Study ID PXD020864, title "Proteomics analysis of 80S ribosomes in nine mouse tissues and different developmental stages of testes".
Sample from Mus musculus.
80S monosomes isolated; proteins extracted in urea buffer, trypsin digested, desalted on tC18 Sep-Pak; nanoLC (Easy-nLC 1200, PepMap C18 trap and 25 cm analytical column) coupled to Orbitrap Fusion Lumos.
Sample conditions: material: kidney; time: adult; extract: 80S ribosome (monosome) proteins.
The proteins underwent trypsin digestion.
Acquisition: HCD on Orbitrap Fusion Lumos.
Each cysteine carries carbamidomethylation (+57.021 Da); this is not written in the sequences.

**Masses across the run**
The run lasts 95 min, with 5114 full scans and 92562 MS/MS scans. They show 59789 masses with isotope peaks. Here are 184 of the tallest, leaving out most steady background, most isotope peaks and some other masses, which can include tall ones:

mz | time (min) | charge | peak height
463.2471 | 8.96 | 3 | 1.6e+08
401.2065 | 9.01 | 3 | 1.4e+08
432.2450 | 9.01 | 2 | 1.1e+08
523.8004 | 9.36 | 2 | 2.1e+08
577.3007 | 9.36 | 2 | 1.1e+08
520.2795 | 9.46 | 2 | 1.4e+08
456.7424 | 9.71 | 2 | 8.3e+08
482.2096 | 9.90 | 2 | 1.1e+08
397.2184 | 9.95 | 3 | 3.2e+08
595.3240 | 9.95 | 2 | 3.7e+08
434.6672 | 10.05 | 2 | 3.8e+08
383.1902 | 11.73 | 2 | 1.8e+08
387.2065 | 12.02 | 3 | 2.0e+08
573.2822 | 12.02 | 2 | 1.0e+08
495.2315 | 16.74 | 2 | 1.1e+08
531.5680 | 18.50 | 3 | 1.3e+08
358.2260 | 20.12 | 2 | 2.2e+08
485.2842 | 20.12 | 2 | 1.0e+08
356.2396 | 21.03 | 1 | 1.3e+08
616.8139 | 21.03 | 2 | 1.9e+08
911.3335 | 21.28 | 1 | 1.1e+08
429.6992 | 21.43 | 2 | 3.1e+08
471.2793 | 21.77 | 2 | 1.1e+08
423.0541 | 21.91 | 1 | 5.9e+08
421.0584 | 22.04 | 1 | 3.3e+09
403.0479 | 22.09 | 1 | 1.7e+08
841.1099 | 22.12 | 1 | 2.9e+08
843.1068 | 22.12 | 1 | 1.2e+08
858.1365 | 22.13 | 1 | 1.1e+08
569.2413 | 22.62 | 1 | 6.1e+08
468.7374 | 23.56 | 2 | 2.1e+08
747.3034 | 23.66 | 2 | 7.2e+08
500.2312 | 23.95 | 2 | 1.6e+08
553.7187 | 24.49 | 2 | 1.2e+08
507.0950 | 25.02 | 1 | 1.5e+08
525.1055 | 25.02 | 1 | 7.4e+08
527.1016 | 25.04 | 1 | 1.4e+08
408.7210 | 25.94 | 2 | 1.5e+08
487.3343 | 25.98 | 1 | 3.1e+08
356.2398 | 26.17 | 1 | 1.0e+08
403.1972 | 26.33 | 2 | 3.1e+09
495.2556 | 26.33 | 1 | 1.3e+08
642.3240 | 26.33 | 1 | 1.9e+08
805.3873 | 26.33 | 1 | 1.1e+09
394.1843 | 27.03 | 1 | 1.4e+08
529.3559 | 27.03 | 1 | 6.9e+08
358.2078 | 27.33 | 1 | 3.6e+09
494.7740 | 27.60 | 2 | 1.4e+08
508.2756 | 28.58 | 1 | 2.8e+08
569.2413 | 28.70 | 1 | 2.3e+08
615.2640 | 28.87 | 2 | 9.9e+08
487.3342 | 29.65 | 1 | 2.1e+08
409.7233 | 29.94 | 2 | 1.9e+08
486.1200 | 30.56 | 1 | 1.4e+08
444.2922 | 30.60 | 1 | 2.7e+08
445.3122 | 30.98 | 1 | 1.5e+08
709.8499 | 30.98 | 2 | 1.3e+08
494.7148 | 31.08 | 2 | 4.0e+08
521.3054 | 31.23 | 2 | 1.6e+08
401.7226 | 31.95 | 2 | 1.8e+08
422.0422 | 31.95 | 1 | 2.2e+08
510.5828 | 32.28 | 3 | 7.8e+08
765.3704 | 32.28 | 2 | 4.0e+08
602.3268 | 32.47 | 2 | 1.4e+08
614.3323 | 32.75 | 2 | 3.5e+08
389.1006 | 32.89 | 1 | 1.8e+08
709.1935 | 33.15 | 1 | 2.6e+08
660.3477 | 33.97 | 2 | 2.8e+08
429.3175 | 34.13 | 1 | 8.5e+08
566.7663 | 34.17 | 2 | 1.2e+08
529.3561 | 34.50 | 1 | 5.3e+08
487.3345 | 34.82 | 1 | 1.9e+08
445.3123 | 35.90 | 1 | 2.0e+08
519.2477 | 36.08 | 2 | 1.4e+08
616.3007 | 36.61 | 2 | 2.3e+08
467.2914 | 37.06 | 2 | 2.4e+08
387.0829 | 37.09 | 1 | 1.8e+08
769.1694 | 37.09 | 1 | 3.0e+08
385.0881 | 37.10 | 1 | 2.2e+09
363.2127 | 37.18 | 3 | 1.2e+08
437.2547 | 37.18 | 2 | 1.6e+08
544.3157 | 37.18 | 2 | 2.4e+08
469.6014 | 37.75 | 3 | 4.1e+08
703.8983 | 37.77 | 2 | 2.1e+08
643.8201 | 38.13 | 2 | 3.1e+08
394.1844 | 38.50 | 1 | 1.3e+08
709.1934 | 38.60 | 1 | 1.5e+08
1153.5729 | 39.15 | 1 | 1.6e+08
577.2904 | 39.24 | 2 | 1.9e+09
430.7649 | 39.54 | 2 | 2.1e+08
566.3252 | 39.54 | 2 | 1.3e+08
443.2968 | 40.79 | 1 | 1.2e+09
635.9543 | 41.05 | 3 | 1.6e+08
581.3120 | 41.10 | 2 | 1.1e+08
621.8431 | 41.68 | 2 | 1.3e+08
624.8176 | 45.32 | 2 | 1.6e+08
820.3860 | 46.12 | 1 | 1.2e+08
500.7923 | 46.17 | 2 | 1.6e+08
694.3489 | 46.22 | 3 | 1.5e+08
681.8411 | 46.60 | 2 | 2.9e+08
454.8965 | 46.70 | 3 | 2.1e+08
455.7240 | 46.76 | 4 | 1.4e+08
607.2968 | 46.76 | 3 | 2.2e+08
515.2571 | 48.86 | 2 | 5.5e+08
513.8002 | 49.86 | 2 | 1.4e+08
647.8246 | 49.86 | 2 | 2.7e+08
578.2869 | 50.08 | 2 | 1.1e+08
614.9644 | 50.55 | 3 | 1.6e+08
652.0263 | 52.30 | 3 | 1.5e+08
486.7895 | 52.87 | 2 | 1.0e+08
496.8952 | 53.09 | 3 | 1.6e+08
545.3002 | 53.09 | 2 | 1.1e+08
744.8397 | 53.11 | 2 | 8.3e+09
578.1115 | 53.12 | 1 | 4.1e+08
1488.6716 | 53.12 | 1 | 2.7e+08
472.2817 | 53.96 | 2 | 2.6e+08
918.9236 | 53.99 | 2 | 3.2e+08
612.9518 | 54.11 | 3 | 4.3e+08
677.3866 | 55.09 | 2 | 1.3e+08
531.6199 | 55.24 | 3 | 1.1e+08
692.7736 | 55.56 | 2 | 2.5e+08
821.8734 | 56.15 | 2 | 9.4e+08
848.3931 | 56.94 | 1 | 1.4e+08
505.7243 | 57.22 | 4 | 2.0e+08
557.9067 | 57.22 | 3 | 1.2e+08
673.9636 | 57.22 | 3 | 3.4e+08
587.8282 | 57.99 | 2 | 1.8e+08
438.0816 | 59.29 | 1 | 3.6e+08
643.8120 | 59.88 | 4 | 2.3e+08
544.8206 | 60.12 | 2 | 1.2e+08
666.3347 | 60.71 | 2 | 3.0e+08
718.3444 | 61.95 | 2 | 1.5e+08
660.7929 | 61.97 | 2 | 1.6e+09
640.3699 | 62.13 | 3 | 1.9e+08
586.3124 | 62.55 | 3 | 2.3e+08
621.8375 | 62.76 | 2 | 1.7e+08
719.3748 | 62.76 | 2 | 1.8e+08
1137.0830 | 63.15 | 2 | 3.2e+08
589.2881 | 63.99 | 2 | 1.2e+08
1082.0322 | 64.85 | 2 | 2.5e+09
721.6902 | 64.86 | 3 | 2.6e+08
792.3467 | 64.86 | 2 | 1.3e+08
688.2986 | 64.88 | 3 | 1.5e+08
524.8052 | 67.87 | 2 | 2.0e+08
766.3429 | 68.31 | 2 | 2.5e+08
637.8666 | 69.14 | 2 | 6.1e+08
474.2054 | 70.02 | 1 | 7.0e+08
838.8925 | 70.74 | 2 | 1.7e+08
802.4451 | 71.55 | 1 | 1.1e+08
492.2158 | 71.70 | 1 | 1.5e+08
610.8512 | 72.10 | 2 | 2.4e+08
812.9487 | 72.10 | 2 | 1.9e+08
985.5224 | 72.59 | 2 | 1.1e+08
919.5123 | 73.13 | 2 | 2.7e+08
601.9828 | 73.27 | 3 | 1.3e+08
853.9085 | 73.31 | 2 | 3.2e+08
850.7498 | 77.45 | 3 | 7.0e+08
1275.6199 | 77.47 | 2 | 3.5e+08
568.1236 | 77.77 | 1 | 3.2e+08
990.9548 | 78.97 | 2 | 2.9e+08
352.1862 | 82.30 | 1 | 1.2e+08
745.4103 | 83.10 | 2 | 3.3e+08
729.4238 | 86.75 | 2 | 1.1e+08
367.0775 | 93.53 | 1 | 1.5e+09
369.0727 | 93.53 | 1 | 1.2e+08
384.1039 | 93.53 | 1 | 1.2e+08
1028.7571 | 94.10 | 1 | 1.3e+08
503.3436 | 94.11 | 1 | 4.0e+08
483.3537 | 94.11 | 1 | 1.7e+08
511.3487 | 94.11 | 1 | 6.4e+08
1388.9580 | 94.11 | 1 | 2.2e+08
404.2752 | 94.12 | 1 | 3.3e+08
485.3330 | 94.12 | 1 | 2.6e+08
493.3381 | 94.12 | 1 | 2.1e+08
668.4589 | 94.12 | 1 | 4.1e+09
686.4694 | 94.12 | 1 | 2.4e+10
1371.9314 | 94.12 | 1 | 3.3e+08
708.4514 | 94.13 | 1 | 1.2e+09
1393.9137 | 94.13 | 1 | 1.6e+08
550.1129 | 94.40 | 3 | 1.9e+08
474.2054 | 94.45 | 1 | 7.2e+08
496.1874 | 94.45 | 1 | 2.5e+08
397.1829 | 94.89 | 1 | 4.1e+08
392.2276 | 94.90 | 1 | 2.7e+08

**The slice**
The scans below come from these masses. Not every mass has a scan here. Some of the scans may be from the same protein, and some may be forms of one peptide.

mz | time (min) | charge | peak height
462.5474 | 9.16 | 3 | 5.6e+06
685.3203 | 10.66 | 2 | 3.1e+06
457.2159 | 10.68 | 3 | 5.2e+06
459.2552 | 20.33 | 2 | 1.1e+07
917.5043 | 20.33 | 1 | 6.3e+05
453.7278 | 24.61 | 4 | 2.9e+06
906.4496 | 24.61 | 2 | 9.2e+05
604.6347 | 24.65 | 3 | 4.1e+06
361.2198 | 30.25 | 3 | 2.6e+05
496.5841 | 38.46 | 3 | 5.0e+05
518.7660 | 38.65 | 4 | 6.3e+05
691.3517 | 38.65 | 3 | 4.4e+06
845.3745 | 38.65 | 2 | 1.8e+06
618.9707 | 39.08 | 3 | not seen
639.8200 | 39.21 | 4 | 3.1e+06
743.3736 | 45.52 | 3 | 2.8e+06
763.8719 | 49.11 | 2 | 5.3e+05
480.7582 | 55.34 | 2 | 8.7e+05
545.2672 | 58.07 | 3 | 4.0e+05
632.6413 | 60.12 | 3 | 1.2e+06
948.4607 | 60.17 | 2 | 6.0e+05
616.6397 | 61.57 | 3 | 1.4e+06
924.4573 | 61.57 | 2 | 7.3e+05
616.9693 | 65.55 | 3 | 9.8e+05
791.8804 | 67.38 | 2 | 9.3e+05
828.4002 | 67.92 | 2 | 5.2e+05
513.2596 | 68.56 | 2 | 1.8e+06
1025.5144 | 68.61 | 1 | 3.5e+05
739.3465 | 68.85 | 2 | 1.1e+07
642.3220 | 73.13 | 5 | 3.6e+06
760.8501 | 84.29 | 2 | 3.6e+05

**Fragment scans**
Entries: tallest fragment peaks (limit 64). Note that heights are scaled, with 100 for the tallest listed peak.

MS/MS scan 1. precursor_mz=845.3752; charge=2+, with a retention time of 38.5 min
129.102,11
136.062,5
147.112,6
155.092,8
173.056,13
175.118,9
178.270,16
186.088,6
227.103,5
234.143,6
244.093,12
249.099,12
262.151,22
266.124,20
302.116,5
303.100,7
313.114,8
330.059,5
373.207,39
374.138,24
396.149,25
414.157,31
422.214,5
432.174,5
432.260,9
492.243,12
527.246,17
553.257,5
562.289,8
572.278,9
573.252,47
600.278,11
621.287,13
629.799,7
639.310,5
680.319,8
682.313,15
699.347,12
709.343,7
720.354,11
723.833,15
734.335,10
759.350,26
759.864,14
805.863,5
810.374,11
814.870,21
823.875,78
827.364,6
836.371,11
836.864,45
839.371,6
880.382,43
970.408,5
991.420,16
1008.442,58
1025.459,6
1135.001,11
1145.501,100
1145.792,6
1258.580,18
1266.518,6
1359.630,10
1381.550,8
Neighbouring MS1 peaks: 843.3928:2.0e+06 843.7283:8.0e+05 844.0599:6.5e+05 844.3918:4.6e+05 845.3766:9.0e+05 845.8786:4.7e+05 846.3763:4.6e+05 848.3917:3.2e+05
Likeliest peptide: [+43.0058]-EASTIHQCVETESR
How sure: 90%
Alternatives: n/a
Protein: Acyl-coenzyme A synthetase ACSM2, mitochondrial (Acsm2, Q8K0L3)
Peak assignments: 173.056 [b1] | 175.118 [y1] | 244.093 [b2] | 262.151 [y2] | 266.124 [internal HQ] | 313.114 [b3-H2O] | 373.207 [internal ASTI] | 414.157 [b4-H2O] | 432.174 [b4] | 492.243 [y4] | 527.246 [b5-H2O] | 573.252 [y9²⁺] | 621.287 [y5] | 629.799 [y10²⁺] | 680.319 [y11²⁺] | 682.313 [b6] | 720.354 [y6] | 723.833 [y12²⁺] | 759.350 [y13²⁺] | 810.374 [b7] | 836.371 [prec-H2O²⁺] | 836.864 [prec-NH3²⁺] | 880.382 [y7] | 970.408 [b8] | 991.420 [y8-NH3] | 1008.442 [y8] | 1145.501 [y9] | 1258.580 [y10] | 1359.630 [y11]

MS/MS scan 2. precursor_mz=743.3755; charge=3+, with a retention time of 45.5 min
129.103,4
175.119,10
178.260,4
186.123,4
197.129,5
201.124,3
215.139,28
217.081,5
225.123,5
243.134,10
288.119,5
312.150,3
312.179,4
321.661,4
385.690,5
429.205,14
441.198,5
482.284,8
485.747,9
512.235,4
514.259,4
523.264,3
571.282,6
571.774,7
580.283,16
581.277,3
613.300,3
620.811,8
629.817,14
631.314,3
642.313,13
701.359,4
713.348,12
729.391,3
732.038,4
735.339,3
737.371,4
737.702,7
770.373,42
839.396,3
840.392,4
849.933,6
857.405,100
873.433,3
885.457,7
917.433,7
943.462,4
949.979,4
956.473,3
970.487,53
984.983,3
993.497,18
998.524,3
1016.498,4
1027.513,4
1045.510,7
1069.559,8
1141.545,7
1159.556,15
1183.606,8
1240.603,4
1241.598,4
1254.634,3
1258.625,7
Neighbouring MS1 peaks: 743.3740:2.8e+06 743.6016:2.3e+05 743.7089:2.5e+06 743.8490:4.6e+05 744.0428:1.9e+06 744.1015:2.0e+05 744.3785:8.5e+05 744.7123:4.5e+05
Likeliest peptide: ELSEASKQTANVLSGACGLHR
How sure: 99%
Alternatives: n/a
Protein: Acyl-coenzyme A synthetase ACSM2, mitochondrial (Acsm2, Q8K0L3)
Peak assignments: 175.119 [y1] | 201.124 [internal LS] | 215.139 [a2] | 217.081 [internal SE] | 225.123 [b2-H2O] | 243.134 [b2] | 288.119 [internal SEA] | 312.150 [b3-H2O] | 312.179 [y2] | 321.661 [y5²⁺] | 385.690 [y7²⁺] | 429.205 [y8²⁺] | 441.198 [b4-H2O] | 482.284 [y4] | 485.747 [y9²⁺] | 512.235 [b5-H2O] | 514.259 [b10-H2O²⁺] | 523.264 [b10²⁺] | 571.282 [b11-H2O²⁺] | 571.774 [b11-NH3²⁺] | 580.283 [b11²⁺] | 620.811 [b12-H2O²⁺] | 629.817 [b12²⁺] | 642.313 [y5] | 713.348 [y6] | 737.371 [prec-H2O³⁺] | 737.702 [prec-NH3³⁺] | 770.373 [y7] | 839.396 [y8-H2O] | 849.933 [y16²⁺] | 857.405 [y8] | 873.433 [b8] | 885.457 [y17²⁺] | 949.979 [y18²⁺] | 956.473 [b9-H2O] | 970.487 [y9] | 984.983 [y19-NH3²⁺] | 993.497 [y19²⁺] | 1027.513 [b20²⁺] | 1045.510 [b10] | 1069.559 [y10] | 1141.545 [b11-H2O] | 1159.556 [b11] | 1183.606 [y11] | 1240.603 [b12-H2O] | 1241.598 [b12-NH3] | 1254.634 [y12] | 1258.625 [b12]

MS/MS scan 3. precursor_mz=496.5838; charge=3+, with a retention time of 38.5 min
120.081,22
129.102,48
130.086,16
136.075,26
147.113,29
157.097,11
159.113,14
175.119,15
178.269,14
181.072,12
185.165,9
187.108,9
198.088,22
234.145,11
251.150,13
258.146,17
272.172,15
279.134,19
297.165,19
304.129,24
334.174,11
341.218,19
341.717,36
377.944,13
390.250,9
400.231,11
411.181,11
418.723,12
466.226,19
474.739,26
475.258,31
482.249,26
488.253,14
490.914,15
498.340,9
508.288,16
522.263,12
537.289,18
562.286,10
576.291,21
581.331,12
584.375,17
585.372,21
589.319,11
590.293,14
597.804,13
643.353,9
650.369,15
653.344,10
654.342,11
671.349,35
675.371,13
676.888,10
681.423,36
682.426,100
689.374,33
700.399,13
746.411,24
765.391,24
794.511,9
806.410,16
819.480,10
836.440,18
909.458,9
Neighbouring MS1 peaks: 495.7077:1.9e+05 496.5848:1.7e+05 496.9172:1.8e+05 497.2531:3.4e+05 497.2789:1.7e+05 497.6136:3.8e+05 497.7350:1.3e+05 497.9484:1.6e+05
Likeliest peptide: [+43.0058]-HIAFSGNKWEQK
How sure: 40%
Alternatives: n/a
Protein: Large ribosomal subunit protein uL13m (Mrpl13, Q9D1P0), if the peptide is right
Peak assignments: 120.081 [imm(F)] | 129.102 [y1-H2O] | 130.086 [y1-NH3] | 147.113 [y1] | 181.072 [b1] | 258.146 [y2-NH3] | 490.914 [prec-NH3³⁺] | 562.286 [y9²⁺] | 590.293 [y4] | 597.804 [y10²⁺] | 654.342 [y11²⁺]

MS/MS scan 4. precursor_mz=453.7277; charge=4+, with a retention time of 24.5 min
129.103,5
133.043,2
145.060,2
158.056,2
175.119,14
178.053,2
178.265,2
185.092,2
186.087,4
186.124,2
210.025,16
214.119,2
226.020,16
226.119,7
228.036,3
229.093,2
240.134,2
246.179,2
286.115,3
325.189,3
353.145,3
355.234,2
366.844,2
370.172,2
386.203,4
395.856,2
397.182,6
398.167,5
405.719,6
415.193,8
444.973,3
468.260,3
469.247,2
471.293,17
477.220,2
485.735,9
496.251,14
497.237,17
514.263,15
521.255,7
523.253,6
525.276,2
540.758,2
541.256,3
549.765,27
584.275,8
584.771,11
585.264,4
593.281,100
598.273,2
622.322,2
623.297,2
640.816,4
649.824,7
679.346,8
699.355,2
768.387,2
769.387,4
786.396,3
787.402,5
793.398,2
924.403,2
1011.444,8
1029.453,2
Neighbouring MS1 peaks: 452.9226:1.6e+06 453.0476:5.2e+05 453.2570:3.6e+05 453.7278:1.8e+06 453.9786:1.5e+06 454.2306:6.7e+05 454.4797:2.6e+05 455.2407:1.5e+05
Likeliest peptide: QTANVLSGACGLHRGDR
How sure: 99%
Alternatives: n/a
Protein: Acyl-coenzyme A synthetase ACSM2, mitochondrial (Acsm2, Q8K0L3)
Peak assignments: 133.043 [imm(C(cam))] | 145.060 [internal SG] | 175.119 [y1] | 186.087 [internal AN] | 186.124 [internal NV-CO] | 214.119 [internal NV] | 366.844 [y10³⁺] | 386.203 [internal TANV] | 395.856 [y11³⁺] | 397.182 [b4-H2O] | 398.167 [b4-NH3] | 405.719 [y7²⁺] | 415.193 [b4] | 477.220 [y8-NH3²⁺] | 485.735 [y8²⁺] | 496.251 [b5-H2O] | 497.237 [b5-NH3] | 514.263 [b5] | 521.255 [y9²⁺] | 540.758 [y10-H2O²⁺] | 541.256 [y10-NH3²⁺] | 549.765 [y10²⁺] | 584.275 [y11-H2O²⁺] | 584.771 [y11-NH3²⁺] | 593.281 [y11²⁺] | 622.322 [y5-H2O] | 623.297 [y5-NH3] | 640.816 [y12-H2O²⁺] | 649.824 [y12²⁺] | 699.355 [y13²⁺] | 793.398 [y7-NH3]

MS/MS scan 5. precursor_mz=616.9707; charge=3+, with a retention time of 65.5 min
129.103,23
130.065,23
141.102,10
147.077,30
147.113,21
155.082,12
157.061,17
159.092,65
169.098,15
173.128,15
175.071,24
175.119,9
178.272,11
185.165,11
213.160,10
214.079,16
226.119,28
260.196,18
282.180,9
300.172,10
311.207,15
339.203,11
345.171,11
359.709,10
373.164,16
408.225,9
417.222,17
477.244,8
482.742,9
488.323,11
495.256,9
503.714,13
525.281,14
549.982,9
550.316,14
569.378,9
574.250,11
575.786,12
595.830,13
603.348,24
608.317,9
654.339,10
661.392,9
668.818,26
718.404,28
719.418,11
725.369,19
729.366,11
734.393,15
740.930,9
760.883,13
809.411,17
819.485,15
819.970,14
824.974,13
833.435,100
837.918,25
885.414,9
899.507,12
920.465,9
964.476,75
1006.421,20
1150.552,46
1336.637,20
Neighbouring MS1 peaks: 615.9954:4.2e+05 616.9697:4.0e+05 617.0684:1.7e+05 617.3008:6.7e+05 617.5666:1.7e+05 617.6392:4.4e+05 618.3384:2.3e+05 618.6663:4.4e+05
Likeliest peptide: SSGPALWWMN[+0.9840]GSGKEIK
How sure: 99%
Alternatives: n/a
Protein: Acyl-coenzyme A synthetase ACSM2, mitochondrial (Acsm2, Q8K0L3)
Peak assignments: 129.103 [y1-H2O] | 141.102 [internal PA-CO] | 147.077 [a2] | 147.113 [y1] | 155.082 [internal GP] | 157.061 [b2-H2O] | 159.092 [imm(W)] | 169.098 [internal PA] | 175.071 [b2] | 214.079 [b3-H2O] | 226.119 [internal GPA] | 260.196 [y2] | 282.180 [internal PAL] | 300.172 [internal LW] | 339.203 [internal GPAL] | 345.171 [internal WW-CO] | 359.709 [y7²⁺] | 373.164 [internal WW] | 417.222 [y8²⁺] | 482.742 [y9²⁺] | 495.256 [b6-H2O] | 575.786 [y10²⁺] | 654.339 [internal PALWW] | 661.392 [y6] | 668.818 [y11²⁺] | 718.404 [y7] | 725.369 [y12²⁺] | 760.883 [y13²⁺] | 809.411 [y14²⁺] | 833.435 [y8] | 837.918 [y15²⁺] | 885.414 [b8] | 964.476 [y9] | 1150.552 [y10] | 1336.637 [y11]

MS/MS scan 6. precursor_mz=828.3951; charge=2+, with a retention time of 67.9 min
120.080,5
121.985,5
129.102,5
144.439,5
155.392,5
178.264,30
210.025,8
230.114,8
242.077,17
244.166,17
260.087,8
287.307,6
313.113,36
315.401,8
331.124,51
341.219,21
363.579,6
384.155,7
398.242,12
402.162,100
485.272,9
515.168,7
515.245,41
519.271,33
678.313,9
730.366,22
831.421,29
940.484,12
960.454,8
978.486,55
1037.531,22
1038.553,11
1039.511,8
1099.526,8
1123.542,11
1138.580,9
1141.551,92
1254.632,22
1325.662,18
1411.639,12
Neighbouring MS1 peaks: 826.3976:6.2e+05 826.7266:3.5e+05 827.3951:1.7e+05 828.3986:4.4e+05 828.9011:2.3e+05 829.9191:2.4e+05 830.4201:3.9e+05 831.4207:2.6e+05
Likeliest peptide: [+43.0058]-ESAAIYFTSGTSGPPK
How sure: 90%
Alternatives: n/a
Protein: Acyl-coenzyme A synthetase ACSM2, mitochondrial (Acsm2, Q8K0L3)
Peak assignments: 120.080 [imm(F)] | 129.102 [y1-H2O] | 230.114 [internal SAA] | 242.077 [b2-H2O] | 244.166 [y2] | 260.087 [b2] | 313.113 [b3-H2O] | 331.124 [b3] | 341.219 [y3] | 384.155 [b4-H2O] | 398.242 [y4] | 402.162 [b4] | 485.272 [y5] | 515.245 [b5] | 678.313 [b6] | 730.366 [y8] | 831.421 [y9] | 978.486 [y10] | 1123.542 [y11-H2O] | 1141.551 [y11] | 1254.632 [y12] | 1325.662 [y13]

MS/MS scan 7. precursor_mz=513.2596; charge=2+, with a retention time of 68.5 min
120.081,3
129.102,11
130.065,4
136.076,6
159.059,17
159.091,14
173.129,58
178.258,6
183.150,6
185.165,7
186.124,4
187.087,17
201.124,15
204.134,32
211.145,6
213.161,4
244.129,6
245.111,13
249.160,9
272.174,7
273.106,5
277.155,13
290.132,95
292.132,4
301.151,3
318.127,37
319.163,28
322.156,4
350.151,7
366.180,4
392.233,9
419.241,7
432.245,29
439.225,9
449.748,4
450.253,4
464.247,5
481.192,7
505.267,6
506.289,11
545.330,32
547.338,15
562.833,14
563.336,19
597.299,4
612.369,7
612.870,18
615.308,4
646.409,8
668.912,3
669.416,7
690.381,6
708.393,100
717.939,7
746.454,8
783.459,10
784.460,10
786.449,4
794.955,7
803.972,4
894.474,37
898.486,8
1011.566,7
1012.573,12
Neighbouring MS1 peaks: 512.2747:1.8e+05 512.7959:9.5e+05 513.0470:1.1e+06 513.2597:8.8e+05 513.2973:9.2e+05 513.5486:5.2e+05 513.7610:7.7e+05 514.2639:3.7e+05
Likeliest peptide: MWYLLDGK
How sure: 99%
Alternatives: n/a
Protein: Large ribosomal subunit protein uL13m (Mrpl13, Q9D1P0)
Peak assignments: 129.102 [y1-H2O] | 136.076 [imm(Y)] | 159.091 [imm(W)] | 186.124 [y2-H2O] | 204.134 [y2] | 249.160 [internal YL-CO] | 277.155 [internal YL] | 290.132 [a2] | 301.151 [y3-H2O] | 318.127 [b2] | 319.163 [y3] | 322.156 [internal WY-CO] | 350.151 [internal WY] | 432.245 [y4] | 439.225 [y7-NH3²⁺] | 481.192 [b3] | 505.267 [internal YLLD] | 545.330 [y5] | 690.381 [y6-H2O] | 708.393 [y6] | 894.474 [y7]
Probable co-eluting peptide: TVSGVNGPLVILDHVKFPR (4+), giving 201.124 [b2] | 272.174 [y2] | 419.241 [y3] | 547.338 [y4] | 615.308 [b7] | 783.459 [y6] | 898.486 [y7]

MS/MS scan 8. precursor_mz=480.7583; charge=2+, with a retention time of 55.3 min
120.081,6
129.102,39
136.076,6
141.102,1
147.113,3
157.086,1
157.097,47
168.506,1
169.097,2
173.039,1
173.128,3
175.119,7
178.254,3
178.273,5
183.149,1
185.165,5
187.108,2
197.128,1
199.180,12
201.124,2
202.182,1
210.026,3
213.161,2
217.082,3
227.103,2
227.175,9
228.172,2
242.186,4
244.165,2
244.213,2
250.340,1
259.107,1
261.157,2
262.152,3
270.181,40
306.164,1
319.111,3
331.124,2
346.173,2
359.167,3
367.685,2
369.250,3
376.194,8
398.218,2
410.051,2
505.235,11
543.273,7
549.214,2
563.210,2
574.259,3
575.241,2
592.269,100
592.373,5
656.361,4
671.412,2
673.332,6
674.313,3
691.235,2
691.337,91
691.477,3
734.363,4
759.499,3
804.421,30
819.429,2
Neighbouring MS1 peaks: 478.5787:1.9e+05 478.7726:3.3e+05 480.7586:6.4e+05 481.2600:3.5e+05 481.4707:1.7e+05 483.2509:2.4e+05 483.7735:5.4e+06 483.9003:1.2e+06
Likeliest peptide: [+43.0058]-LLVSENSR
How sure: 85%
Alternatives: n/a
Protein: Acyl-coenzyme A synthetase ACSM2, mitochondrial (Acsm2, Q8K0L3)
Peak assignments: 129.102 [a1] | 157.097 [b1] | 169.097 [internal VS-H2O] | 175.119 [y1] | 185.165 [internal LV-CO] | 187.108 [internal VS] | 213.161 [internal LV] | 217.082 [internal SE] | 242.186 [a2] | 262.152 [y2] | 270.181 [b2] | 331.124 [internal SEN] | 346.173 [y6²⁺] | 359.167 [y3-NH3] | 369.250 [b3] | 376.194 [y3] | 505.235 [y4] | 574.259 [y5-H2O] | 575.241 [y5-NH3] | 592.269 [y5] | 673.332 [y6-H2O] | 674.313 [y6-NH3] | 691.337 [y6] | 804.421 [y7]

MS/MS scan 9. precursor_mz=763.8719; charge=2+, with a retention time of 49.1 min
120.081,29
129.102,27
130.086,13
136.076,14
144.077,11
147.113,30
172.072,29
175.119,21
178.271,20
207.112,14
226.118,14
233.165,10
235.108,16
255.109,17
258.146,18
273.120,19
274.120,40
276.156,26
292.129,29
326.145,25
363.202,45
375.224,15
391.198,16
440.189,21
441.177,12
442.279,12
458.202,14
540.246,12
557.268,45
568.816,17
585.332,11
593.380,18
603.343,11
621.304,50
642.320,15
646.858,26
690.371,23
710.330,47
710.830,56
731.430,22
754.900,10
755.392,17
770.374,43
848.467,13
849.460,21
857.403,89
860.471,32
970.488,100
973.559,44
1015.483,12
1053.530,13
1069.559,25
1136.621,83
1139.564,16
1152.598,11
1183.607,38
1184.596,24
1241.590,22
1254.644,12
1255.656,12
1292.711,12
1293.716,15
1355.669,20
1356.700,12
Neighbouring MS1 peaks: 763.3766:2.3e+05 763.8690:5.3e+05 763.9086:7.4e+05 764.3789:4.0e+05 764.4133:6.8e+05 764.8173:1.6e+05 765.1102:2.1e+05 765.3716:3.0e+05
Against scan 2, this peptide measures about 701.38 Da lighter. Recurring here: scan 2's y1, y5, y7, y8, y9, y10, y11 and y12.
Likeliest peptide: [+43.0058]-QTANVLSGACGLHR
How sure: 85%
Alternatives: n/a
Protein: Acyl-coenzyme A synthetase ACSM2, mitochondrial (Acsm2, Q8K0L3)
Peak assignments: 144.077 [a1] | 172.072 [b1] | 175.119 [y1] | 255.109 [b2-H2O] | 258.146 [internal LSG] | 273.120 [b2] | 326.145 [b3-H2O] | 440.189 [b4-H2O] | 441.177 [b4-NH3] | 458.202 [b4] | 540.246 [b5-NH3] | 557.268 [b5] | 642.320 [y5] | 770.374 [y7] | 857.403 [y8] | 970.488 [y9] | 1069.559 [y10] | 1183.607 [y11] | 1254.644 [y12] | 1255.656 [y12 13C] | 1355.669 [y13]

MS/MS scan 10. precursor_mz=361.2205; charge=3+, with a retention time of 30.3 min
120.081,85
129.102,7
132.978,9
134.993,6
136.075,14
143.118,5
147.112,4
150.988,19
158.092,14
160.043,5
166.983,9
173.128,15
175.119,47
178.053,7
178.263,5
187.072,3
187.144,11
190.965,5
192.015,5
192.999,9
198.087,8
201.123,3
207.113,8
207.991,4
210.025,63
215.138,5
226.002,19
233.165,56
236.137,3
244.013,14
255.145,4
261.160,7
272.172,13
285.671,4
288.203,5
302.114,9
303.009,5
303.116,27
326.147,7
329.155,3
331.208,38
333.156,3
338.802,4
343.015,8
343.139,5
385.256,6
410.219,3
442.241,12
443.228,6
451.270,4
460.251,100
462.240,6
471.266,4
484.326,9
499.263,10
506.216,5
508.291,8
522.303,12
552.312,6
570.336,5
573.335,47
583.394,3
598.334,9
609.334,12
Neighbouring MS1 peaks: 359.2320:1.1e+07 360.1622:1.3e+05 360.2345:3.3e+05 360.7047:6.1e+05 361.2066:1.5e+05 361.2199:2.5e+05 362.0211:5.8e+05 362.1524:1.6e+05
Likeliest peptide: GDRVAVVLPR
How sure: 90%
Alternatives: n/a
Protein: Acyl-coenzyme A synthetase ACSM2, mitochondrial (Acsm2, Q8K0L3)
Peak assignments: 158.092 [y1-NH3] | 175.119 [y1] | 255.145 [y2-NH3] | 272.172 [y2] | 329.155 [b3] | 385.256 [y3] | 410.219 [b4-H2O] | 471.266 [a5] | 484.326 [y4] | 499.263 [b5] | 570.336 [a6] | 583.394 [y5] | 598.334 [b6]

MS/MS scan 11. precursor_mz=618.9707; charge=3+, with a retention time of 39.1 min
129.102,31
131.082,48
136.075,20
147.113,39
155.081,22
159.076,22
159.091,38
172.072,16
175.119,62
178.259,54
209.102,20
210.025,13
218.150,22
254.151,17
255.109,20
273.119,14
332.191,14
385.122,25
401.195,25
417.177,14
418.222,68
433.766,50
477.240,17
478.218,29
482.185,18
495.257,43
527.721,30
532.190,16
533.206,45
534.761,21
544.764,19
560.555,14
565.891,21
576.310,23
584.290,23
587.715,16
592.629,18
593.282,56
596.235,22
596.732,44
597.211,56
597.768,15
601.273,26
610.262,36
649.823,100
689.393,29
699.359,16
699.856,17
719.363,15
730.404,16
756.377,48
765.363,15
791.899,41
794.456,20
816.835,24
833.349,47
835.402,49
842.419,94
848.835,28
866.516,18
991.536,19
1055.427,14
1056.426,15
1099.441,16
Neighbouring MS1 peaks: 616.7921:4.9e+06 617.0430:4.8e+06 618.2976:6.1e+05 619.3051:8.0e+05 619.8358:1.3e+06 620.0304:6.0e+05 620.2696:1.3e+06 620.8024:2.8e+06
Likeliest peptide: [+43.0058]-QTANVLSGACGLHRGDR
How sure: 40%
Alternatives: n/a
Protein: Acyl-coenzyme A synthetase ACSM2, mitochondrial (Acsm2, Q8K0L3), if the peptide is right
Peak assignments: 172.072 [b1] | 175.119 [y1] | 255.109 [b2-H2O] | 273.119 [b2] | 593.282 [y11²⁺] | 649.823 [y12²⁺] | 699.359 [y13²⁺] | 699.856 [y13²⁺ 13C] | 756.377 [y14²⁺] | 791.899 [y15²⁺] | 842.419 [y16²⁺]

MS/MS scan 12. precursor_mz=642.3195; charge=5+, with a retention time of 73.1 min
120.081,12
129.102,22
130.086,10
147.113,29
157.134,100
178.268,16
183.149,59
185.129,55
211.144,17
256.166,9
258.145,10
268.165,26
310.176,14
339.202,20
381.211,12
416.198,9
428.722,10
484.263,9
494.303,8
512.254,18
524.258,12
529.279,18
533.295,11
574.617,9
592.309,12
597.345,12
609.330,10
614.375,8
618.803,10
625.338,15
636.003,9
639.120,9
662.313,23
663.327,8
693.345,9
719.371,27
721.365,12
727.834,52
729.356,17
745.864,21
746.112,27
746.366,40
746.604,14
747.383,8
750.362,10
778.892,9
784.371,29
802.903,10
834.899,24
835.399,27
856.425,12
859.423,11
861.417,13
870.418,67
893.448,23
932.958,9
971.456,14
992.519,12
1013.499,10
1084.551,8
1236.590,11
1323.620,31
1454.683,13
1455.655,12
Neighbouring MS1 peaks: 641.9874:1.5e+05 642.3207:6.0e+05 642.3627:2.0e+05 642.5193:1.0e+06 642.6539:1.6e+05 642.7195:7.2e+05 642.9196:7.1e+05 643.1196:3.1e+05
Likeliest peptide: PIQWGHQEAPAKFNFASDVIDHWASVEK
How sure: 99%
Alternatives: n/a
Protein: Acyl-coenzyme A synthetase ACSM2, mitochondrial (Acsm2, Q8K0L3)
Peak assignments: 120.081 [imm(F)] | 129.102 [y1-H2O] | 130.086 [y1-NH3] | 147.113 [y1] | 183.149 [a2] | 211.144 [b2] | 258.145 [y2-H2O] | 339.202 [b3] | 428.722 [y7²⁺] | 524.258 [b9²⁺] | 533.295 [y5] | 592.309 [y10²⁺] | 693.345 [y12²⁺] | 719.371 [b6] | 746.366 [b20³⁺] | 802.903 [b14²⁺] | 856.425 [y7] | 859.423 [y15²⁺] | 932.958 [y16²⁺] | 971.456 [y8] | 1084.551 [y9] | 1236.590 [b22-NH3²⁺]

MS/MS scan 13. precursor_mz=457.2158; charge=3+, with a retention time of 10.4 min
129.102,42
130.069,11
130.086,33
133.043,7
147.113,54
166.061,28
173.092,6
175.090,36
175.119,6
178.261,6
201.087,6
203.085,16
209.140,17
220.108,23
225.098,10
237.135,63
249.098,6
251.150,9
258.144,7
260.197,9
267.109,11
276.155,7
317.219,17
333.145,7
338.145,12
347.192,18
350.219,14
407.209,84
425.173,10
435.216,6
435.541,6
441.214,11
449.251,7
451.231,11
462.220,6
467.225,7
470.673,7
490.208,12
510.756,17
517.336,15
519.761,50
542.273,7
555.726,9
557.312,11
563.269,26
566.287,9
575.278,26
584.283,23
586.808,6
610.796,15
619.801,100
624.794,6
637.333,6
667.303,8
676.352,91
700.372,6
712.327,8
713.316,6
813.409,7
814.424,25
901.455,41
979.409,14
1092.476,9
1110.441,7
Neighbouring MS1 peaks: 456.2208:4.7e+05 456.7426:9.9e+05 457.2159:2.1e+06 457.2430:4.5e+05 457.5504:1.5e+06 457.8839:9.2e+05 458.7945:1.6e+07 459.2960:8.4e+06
Likeliest peptide: MAEHSHCSLGIK
How sure: 99%
Alternatives: n/a
Protein: Acyl-coenzyme A synthetase ACSM2, mitochondrial (Acsm2, Q8K0L3)
Peak assignments: 129.102 [y1-H2O] | 130.086 [y1-NH3] | 133.043 [imm(C(cam))] | 147.113 [y1] | 173.092 [internal AE-CO] | 175.090 [a2] | 201.087 [internal AE] | 203.085 [b2] | 225.098 [internal HS] | 249.098 [internal EH-H2O] | 258.144 [internal SLG] | 260.197 [y2] | 267.109 [internal EH] | 317.219 [y3] | 338.145 [internal AEH] | 451.231 [y8²⁺] | 470.673 [b8²⁺] | 510.756 [y9-H2O²⁺] | 517.336 [y5] | 519.761 [y9²⁺] | 555.726 [b10²⁺] | 575.278 [y10-H2O²⁺] | 584.283 [y10²⁺] | 610.796 [y11-H2O²⁺] | 619.801 [y11²⁺] | 814.424 [y7] | 901.455 [y8] | 1110.441 [b10]
Probable co-eluting peptide: VHLTDAEK (2+), giving 237.135 [b2] | 276.155 [y2] | 347.192 [y3] | 350.219 [b3] | 462.220 [y4] | 563.269 [y5] | 637.333 [b6] | 676.352 [y6] | 813.409 [y7]

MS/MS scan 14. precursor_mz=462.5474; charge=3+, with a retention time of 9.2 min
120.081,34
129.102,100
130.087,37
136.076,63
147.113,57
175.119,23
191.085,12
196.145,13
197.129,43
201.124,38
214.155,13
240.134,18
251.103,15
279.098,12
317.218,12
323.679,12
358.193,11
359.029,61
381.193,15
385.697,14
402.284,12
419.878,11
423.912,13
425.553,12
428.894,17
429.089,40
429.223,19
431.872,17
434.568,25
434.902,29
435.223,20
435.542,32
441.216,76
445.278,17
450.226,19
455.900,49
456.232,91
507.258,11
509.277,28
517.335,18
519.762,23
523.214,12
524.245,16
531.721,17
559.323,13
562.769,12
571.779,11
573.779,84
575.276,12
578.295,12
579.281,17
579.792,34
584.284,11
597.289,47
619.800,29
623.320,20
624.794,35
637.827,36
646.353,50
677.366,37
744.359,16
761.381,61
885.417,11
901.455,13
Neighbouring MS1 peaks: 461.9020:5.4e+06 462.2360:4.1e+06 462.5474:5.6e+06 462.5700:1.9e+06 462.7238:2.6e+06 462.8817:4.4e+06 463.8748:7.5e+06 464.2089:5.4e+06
Relative to scan 13, this peptide measures about 15.99 Da heavier. The peaks in common include scan 13's y1, y3, y5, y8, y9²⁺, y10²⁺ and y11²⁺.
Likeliest peptide: M[+15.9949]AEHSHCSLGIK
How sure: 90%
Alternatives: n/a
Protein: Acyl-coenzyme A synthetase ACSM2, mitochondrial (Acsm2, Q8K0L3)
Peak assignments: 129.102 [y1-H2O] | 130.087 [y1-NH3] | 147.113 [y1] | 191.085 [a2] | 317.218 [y3] | 441.216 [prec-CH4SO³⁺] | 517.335 [y5] | 519.762 [y9²⁺] | 575.276 [y10-H2O²⁺] | 584.284 [y10²⁺] | 619.800 [y11²⁺] | 677.366 [y6] | 901.455 [y8]
Probable co-eluting peptide: QLEKDFNSM[+15.9949]KK (3+), giving 509.277 [y4] | 623.320 [y5] | 761.381 [b6] | 885.417 [y7]

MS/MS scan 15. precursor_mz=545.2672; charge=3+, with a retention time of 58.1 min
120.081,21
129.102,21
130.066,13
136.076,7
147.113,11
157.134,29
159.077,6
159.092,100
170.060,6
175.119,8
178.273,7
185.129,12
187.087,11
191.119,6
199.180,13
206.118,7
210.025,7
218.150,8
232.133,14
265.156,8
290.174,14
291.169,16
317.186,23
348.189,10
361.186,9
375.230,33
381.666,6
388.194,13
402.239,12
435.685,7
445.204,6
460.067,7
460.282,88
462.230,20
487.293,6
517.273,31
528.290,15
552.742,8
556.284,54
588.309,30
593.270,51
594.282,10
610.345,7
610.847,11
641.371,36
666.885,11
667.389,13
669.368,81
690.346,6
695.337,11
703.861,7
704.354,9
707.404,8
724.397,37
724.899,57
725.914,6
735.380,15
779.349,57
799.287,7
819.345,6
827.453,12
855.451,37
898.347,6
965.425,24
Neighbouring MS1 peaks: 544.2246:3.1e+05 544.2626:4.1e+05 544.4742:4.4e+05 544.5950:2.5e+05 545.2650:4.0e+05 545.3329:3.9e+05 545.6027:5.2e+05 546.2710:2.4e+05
Likeliest peptide: RSSGPALWWMNGSGK
How sure: 99%
Alternatives: n/a
Protein: Acyl-coenzyme A synthetase ACSM2, mitochondrial (Acsm2, Q8K0L3)
Peak assignments: 129.102 [y1-H2O] | 147.113 [y1] | 159.092 [imm(W)] | 291.169 [y3] | 348.189 [y4] | 381.666 [y7-NH3²⁺] | 388.194 [b4] | 445.204 [y5-NH3] | 462.230 [y5] | 528.290 [a6] | 556.284 [b6] | 593.270 [y6] | 641.371 [a7] | 669.368 [b7] | 779.349 [y7] | 827.453 [a8] | 855.451 [b8] | 965.425 [y8]

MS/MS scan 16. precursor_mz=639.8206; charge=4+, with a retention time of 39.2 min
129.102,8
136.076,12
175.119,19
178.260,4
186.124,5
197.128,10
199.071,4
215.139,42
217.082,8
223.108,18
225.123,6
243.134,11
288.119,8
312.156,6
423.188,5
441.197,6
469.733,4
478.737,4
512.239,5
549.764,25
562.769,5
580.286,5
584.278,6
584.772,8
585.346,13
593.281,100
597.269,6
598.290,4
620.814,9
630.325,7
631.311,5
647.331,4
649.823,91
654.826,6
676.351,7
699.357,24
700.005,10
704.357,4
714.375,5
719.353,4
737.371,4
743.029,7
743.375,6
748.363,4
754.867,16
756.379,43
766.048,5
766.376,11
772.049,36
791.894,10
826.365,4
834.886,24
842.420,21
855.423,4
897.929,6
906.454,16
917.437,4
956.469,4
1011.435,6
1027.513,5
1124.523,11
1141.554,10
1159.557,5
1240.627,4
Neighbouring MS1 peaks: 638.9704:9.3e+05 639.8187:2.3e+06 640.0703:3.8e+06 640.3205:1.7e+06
Relative to scan 2, this peptide measures about 328.15 Da heavier. Recurring here: that scan's b2, b11, b11²⁺ and y1. Shifted by that mass, divided by the ion's charge: that scan's y7²⁺ to 549.764 (y10²⁺ here), y8²⁺ to 593.281 (y11²⁺ here), y9²⁺ to 649.823 (y12²⁺ here).
Likeliest peptide: ELSEASKQTANVLSGACGLHRGDR
How sure: 99%
Alternatives: n/a
Protein: Acyl-coenzyme A synthetase ACSM2, mitochondrial (Acsm2, Q8K0L3)
Peak assignments: 175.119 [y1] | 199.071 [internal SE-H2O] | 215.139 [a2] | 217.082 [internal SE] | 225.123 [b2-H2O] | 243.134 [b2] | 288.119 [internal SEA] | 312.156 [b3-H2O] | 441.197 [b4-H2O] | 478.737 [b9-H2O²⁺] | 512.239 [b5-H2O] | 549.764 [y10²⁺] | 580.286 [b11²⁺] | 584.278 [y11-H2O²⁺] | 584.772 [y11-NH3²⁺] | 593.281 [y11²⁺] | 620.814 [b12-H2O²⁺] | 647.331 [y18³⁺] | 649.823 [y12²⁺] | 676.351 [y19³⁺] | 699.357 [y13²⁺] | 737.371 [b21³⁺] | 756.379 [y14²⁺] | 772.049 [y22³⁺] | 791.894 [y15²⁺] | 842.420 [y16²⁺] | 855.423 [b8-H2O] | 906.454 [y17²⁺] | 956.469 [b9-H2O] | 1141.554 [b11-H2O] | 1159.557 [b11] | 1240.627 [b12-H2O]

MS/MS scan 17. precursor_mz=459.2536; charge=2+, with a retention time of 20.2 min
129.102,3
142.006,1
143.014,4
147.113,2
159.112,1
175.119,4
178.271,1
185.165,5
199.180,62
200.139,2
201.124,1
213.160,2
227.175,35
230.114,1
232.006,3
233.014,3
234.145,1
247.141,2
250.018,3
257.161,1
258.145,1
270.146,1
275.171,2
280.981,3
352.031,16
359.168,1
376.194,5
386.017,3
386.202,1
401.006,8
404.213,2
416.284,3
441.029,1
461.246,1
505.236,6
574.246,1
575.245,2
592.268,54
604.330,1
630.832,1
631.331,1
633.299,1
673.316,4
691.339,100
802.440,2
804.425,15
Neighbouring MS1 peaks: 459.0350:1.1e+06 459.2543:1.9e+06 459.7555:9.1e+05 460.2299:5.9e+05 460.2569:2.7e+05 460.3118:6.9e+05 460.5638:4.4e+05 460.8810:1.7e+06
Relative to scan 8, this peptide measures about 43.01 Da lighter. Shared peaks include that scan's y1, y3, y4, y5, y6 and y7. Moved by the same mass: that scan's b2 to 227.175.
Likeliest peptide: LLVSENSR
How sure: 99%
Alternatives: n/a
Protein: Acyl-coenzyme A synthetase ACSM2, mitochondrial (Acsm2, Q8K0L3)
Peak assignments: 175.119 [y1] | 185.165 [internal LV-CO] | 199.180 [a2] | 213.160 [internal LV] | 227.175 [b2] | 359.168 [y3-NH3] | 376.194 [y3] | 505.236 [y4] | 575.245 [y5-NH3] | 592.268 [y5] | 691.339 [y6] | 804.425 [y7]

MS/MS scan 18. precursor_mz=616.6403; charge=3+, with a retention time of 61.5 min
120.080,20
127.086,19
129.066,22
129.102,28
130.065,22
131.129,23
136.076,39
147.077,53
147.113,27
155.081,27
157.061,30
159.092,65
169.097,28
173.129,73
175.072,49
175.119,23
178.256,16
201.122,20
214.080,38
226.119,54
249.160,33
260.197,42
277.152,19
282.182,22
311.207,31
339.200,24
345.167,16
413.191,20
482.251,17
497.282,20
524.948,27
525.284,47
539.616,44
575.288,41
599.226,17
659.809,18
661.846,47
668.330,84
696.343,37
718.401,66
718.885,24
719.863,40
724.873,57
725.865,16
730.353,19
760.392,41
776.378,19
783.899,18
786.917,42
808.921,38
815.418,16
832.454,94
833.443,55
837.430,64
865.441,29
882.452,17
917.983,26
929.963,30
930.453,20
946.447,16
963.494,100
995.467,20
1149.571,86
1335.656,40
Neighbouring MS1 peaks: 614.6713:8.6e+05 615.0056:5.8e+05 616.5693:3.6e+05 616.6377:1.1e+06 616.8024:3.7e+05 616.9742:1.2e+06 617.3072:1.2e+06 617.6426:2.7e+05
Relative to scan 5, this peptide measures about 0.99 Da lighter. Shared peaks include scan 5's b2, y1 and y2. Moved by the same mass, divided by the ion's charge: that scan's y8 to 832.454, y9 to 963.494, y9²⁺ to 482.251, y10 to 1149.571, y10²⁺ to 575.288.
Likeliest peptide: SSGPALWWMNGSGKEIK
How sure: 99%
Alternatives: n/a
Protein: Acyl-coenzyme A synthetase ACSM2, mitochondrial (Acsm2, Q8K0L3)
Peak assignments: 127.086 [internal GP-CO] | 129.102 [y1-H2O] | 147.077 [a2] | 147.113 [y1] | 155.081 [internal GP] | 157.061 [b2-H2O] | 159.092 [imm(W)] | 169.097 [internal PA] | 175.072 [b2] | 214.080 [b3-H2O] | 226.119 [internal GPA] | 260.197 [y2] | 282.182 [internal PAL] | 482.251 [y9²⁺] | 539.616 [y14³⁺] | 575.288 [y10²⁺] | 668.330 [y11²⁺] | 724.873 [y12²⁺] | 760.392 [y13²⁺] | 808.921 [y14²⁺] | 815.418 [y8-NH3] | 832.454 [y8] | 837.430 [y15²⁺] | 963.494 [y9] | 1149.571 [y10] | 1335.656 [y11]

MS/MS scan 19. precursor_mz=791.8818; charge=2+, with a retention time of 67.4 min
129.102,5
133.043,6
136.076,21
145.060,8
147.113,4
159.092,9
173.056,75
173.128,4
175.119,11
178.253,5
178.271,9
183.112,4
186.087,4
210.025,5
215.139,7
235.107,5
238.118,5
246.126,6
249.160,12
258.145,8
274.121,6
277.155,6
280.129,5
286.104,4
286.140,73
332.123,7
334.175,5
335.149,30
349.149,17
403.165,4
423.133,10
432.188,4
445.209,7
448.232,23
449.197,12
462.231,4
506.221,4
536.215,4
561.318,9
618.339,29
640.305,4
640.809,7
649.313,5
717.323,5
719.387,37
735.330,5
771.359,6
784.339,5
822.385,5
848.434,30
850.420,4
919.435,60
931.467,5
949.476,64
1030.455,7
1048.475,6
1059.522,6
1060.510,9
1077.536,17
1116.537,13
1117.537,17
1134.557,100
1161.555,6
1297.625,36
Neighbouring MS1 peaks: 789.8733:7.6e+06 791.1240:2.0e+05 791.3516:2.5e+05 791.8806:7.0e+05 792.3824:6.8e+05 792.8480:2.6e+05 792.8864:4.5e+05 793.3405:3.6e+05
Likeliest peptide: [+43.0058]-EIYGQTETGLICR
How sure: 90%
Alternatives: n/a
Protein: Acyl-coenzyme A synthetase ACSM2, mitochondrial (Acsm2, Q8K0L3)
Peak assignments: 133.043 [imm(C(cam))] | 136.076 [imm(Y)] | 145.060 [a1] | 173.056 [b1] | 175.119 [y1] | 186.087 [internal GQ] | 246.126 [internal IC-CO] | 249.160 [internal IY-CO] | 258.145 [a2] | 274.121 [internal IC] | 277.155 [internal IY] | 286.140 [b2] | 334.175 [internal IYG] | 335.149 [y2] | 349.149 [internal YGQ] | 448.232 [y3] | 462.231 [internal IYGQ] | 506.221 [b4] | 561.318 [y4] | 618.339 [y5] | 640.305 [y11-H2O²⁺] | 649.313 [y11²⁺] | 717.323 [b6-H2O] | 719.387 [y6] | 735.330 [b6] | 848.434 [y7] | 931.467 [y8-H2O] | 949.476 [y8] | 1059.522 [y9-H2O] | 1060.510 [y9-NH3] | 1077.536 [y9] | 1116.537 [y10-H2O] | 1117.537 [y10-H2O 13C] | 1134.557 [y10] | 1297.625 [y11]

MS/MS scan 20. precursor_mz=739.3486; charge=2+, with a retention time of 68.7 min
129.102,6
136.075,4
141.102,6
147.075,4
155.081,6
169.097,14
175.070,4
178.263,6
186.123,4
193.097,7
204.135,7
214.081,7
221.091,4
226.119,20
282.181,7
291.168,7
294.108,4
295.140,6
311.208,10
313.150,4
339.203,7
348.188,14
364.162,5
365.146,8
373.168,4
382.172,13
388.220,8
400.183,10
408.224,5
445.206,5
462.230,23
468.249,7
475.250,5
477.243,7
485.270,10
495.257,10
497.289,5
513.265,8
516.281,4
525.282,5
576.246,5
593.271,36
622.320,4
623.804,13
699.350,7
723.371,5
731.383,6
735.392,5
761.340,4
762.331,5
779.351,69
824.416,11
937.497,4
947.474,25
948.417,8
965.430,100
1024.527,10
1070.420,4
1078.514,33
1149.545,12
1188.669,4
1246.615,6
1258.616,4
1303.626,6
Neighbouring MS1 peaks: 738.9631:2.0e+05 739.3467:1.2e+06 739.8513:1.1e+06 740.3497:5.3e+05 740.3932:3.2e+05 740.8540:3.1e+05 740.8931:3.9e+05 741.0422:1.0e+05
Against scan 15, the neutral mass is about 156.10 Da lighter. Shared peaks include scan 15's y3, y4, y5, y6, y7 and y8. Shifted by that mass: that scan's b6 to 400.183 (b5 here), b7 to 513.265 (b6 here), b8 to 699.350 (b7 here).
Likeliest peptide: SSGPALWWMNGSGK
How sure: 99%
Alternatives: n/a
Protein: Acyl-coenzyme A synthetase ACSM2, mitochondrial (Acsm2, Q8K0L3)
Peak assignments: 129.102 [y1-H2O] | 141.102 [internal PA-CO] | 147.075 [a2] | 155.081 [internal GP] | 169.097 [internal PA] | 175.070 [b2] | 186.123 [y2-H2O] | 204.135 [y2] | 214.081 [b3-H2O] | 226.119 [internal GPA] | 282.181 [internal PAL] | 291.168 [y3] | 313.150 [internal SGPA] | 339.203 [internal GPAL] | 348.188 [y4] | 373.168 [internal WW] | 382.172 [b5-H2O] | 400.183 [b5] | 445.206 [y5-NH3] | 462.230 [y5] | 485.270 [a6] | 495.257 [b6-H2O] | 513.265 [b6] | 576.246 [y6-NH3] | 593.271 [y6] | 623.804 [y11²⁺] | 699.350 [b7] | 761.340 [y7-H2O] | 762.331 [y7-NH3] | 779.351 [y7] | 965.430 [y8] | 1078.514 [y9] | 1149.545 [y10] | 1246.615 [y11] | 1303.626 [y12]
Probable co-eluting peptide: GYSFSLTTFSPSGK (2+), giving 221.091 [b2] | 388.220 [y4] | 475.250 [y5] | 622.320 [y6] | 723.371 [y7] | 824.416 [y8] | 937.497 [y9] | 1024.527 [y10]

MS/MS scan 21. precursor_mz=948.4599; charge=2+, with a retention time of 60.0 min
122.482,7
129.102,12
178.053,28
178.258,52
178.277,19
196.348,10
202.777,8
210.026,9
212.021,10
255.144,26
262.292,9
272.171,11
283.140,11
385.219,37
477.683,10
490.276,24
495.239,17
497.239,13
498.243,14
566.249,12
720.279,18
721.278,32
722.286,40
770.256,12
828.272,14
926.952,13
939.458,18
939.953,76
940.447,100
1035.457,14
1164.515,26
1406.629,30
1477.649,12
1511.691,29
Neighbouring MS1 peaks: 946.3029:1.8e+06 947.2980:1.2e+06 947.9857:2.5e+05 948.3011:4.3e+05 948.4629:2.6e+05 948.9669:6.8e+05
Likeliest peptide: RLDEYTQEEIEAFPR
How sure: 90%
Alternatives: n/a
Protein: Large ribosomal subunit protein uL13m (Mrpl13, Q9D1P0)
Peak assignments: 255.144 [y2-NH3] | 272.171 [y2] | 385.219 [b3] | 490.276 [y4] | 497.239 [b4-NH3] | 939.458 [prec-H2O²⁺] | 939.953 [prec-NH3²⁺] | 940.447 [prec-NH3²⁺ 13C] | 1164.515 [b9] | 1406.629 [b11] | 1511.691 [y12]

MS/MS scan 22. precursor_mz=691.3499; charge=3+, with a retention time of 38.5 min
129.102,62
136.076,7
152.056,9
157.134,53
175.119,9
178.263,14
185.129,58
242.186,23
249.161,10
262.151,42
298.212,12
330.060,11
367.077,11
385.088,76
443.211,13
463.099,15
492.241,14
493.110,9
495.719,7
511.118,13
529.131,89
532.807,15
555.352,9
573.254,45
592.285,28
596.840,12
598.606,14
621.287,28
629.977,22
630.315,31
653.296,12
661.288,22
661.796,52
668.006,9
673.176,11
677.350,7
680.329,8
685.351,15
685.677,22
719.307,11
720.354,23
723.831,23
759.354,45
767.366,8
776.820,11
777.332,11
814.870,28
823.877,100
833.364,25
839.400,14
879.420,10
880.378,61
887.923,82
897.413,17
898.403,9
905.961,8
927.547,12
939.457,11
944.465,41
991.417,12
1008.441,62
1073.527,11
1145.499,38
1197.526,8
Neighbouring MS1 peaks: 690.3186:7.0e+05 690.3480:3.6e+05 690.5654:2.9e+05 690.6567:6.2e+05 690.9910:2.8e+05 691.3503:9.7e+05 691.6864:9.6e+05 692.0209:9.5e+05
Against scan 1, this peptide measures about 382.29 Da heavier. Recurring here: that scan's y5, y6, y7, y8, y9, y9²⁺, y12²⁺ and y13²⁺. Moved by the same mass: that scan's b1 to 555.352 (b5 here).
Likeliest peptide: ALLKEASTIHQCVETESR
How sure: 99%
Alternatives: n/a
Protein: Acyl-coenzyme A synthetase ACSM2, mitochondrial (Acsm2, Q8K0L3)
Peak assignments: 157.134 [a2] | 175.119 [y1] | 185.129 [b2] | 242.186 [internal LK] | 262.151 [y2] | 298.212 [b3] | 492.241 [y4] | 495.719 [y8-H2O²⁺] | 532.807 [b10²⁺] | 555.352 [b5] | 573.254 [y9²⁺] | 592.285 [y15³⁺] | 596.840 [b11²⁺] | 621.287 [y5] | 629.977 [y16³⁺] | 630.315 [y16³⁺ 13C] | 685.351 [prec-H2O³⁺] | 685.677 [prec-NH3³⁺] | 720.354 [y6] | 723.831 [y12²⁺] | 759.354 [y13²⁺] | 814.870 [y14-H2O²⁺] | 823.877 [y14²⁺] | 879.420 [y15-NH3²⁺] | 880.378 [y7] | 887.923 [y15²⁺] | 905.961 [b16²⁺] | 927.547 [b9] | 944.465 [y16²⁺] | 991.417 [y8-NH3] | 1008.441 [y8] | 1145.499 [y9]

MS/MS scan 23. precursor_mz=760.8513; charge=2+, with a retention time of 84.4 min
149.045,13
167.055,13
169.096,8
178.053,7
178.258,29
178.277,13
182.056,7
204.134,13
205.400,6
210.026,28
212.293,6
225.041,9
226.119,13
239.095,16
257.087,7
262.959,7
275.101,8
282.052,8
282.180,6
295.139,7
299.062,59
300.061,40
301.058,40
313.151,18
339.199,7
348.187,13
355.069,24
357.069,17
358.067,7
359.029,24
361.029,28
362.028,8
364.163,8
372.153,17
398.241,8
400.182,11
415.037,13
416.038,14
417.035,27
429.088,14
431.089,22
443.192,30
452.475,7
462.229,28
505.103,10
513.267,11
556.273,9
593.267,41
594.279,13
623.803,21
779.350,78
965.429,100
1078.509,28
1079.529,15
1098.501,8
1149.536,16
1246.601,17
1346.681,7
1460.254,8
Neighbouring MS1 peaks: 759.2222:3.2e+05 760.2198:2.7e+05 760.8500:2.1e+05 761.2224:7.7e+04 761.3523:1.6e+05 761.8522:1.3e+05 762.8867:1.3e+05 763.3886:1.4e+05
Relative to scan 20, this peptide measures about 43.01 Da heavier. The peaks in common include scan 20's y5, y6, y7, y8, y9, y10, y11 and y11²⁺. Moved by the same mass: that scan's b5 to 443.192, b6 to 556.273.
Likeliest peptide: [+43.0058]-SSGPALWWMNGSGK
How sure: 85%
Alternatives: n/a
Protein: Acyl-coenzyme A synthetase ACSM2, mitochondrial (Acsm2, Q8K0L3)
Peak assignments: 204.134 [y2] | 226.119 [internal GPA] | 257.087 [b3-H2O] | 275.101 [b3] | 282.180 [internal PAL] | 313.151 [internal SGPA] | 348.187 [y4] | 372.153 [b4] | 443.192 [b5] | 462.229 [y5] | 556.273 [b6] | 593.267 [y6] | 623.803 [y11²⁺] | 779.350 [y7] | 965.429 [y8] | 1078.509 [y9] | 1149.536 [y10] | 1246.601 [y11]

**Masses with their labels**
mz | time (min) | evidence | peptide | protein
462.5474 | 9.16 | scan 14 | M[+15.9949]AEHSHCSLGIK | Acsm2
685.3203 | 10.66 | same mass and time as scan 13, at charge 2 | MAEHSHCSLGIK | Acsm2
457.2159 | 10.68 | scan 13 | MAEHSHCSLGIK | Acsm2
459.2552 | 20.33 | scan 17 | LLVSENSR | Acsm2
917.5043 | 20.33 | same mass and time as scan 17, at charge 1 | LLVSENSR | Acsm2
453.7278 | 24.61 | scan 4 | QTANVLSGACGLHRGDR | Acsm2
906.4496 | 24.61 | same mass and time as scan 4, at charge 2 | QTANVLSGACGLHRGDR | Acsm2
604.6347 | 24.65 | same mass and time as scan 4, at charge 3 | QTANVLSGACGLHRGDR | Acsm2
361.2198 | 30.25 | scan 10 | GDRVAVVLPR | Acsm2
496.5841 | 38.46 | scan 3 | [+43.0058]-HIAFSGNKWEQK (only a guess) | Mrpl13, if the peptide is right
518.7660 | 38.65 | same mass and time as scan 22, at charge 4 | ALLKEASTIHQCVETESR | Acsm2
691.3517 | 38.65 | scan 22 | ALLKEASTIHQCVETESR | Acsm2
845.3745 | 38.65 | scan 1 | [+43.0058]-EASTIHQCVETESR | Acsm2
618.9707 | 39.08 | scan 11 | [+43.0058]-QTANVLSGACGLHRGDR (only a guess) | Acsm2, if the peptide is right
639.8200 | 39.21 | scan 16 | ELSEASKQTANVLSGACGLHRGDR | Acsm2
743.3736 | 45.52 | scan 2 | ELSEASKQTANVLSGACGLHR | Acsm2
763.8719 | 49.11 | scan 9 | [+43.0058]-QTANVLSGACGLHR | Acsm2
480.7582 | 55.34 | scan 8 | [+43.0058]-LLVSENSR | Acsm2
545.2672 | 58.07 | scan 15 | RSSGPALWWMNGSGK | Acsm2
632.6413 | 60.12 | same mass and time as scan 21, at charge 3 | RLDEYTQEEIEAFPR | Mrpl13
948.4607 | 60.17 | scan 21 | RLDEYTQEEIEAFPR | Mrpl13
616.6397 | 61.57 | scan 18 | SSGPALWWMNGSGKEIK | Acsm2
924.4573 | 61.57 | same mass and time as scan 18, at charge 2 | SSGPALWWMNGSGKEIK | Acsm2
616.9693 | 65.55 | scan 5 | SSGPALWWMN[+0.9840]GSGKEIK | Acsm2
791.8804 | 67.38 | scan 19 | [+43.0058]-EIYGQTETGLICR | Acsm2
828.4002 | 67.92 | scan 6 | [+43.0058]-ESAAIYFTSGTSGPPK | Acsm2
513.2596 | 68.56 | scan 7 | MWYLLDGK | Mrpl13
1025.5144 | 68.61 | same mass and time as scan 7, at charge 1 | MWYLLDGK | Mrpl13
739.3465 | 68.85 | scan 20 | SSGPALWWMNGSGK | Acsm2
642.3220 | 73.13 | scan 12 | PIQWGHQEAPAKFNFASDVIDHWASVEK | Acsm2
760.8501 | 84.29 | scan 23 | [+43.0058]-SSGPALWWMNGSGK | Acsm2

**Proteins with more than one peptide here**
- Scans 1, 2, 4, 5, 6, 8, 9, 10, 12, 13, 14, 15, 16, 17, 18, 19, 20, 22 and 23: 15 peptides of Acyl-coenzyme A synthetase ACSM2, mitochondrial (Acsm2, Q8K0L3). These scans cover residues 32-59, 63-80, 85-115, 181-188, 196-241 and 360-372 of its 575 residues. Scan 11 may belong here too.
- Scans 7 and 21: 2 peptides of Large ribosomal subunit protein uL13m (Mrpl13, Q9D1P0). These scans cover residues 17-24 and 154-168 of its 178 residues. Scan 3 may belong here too.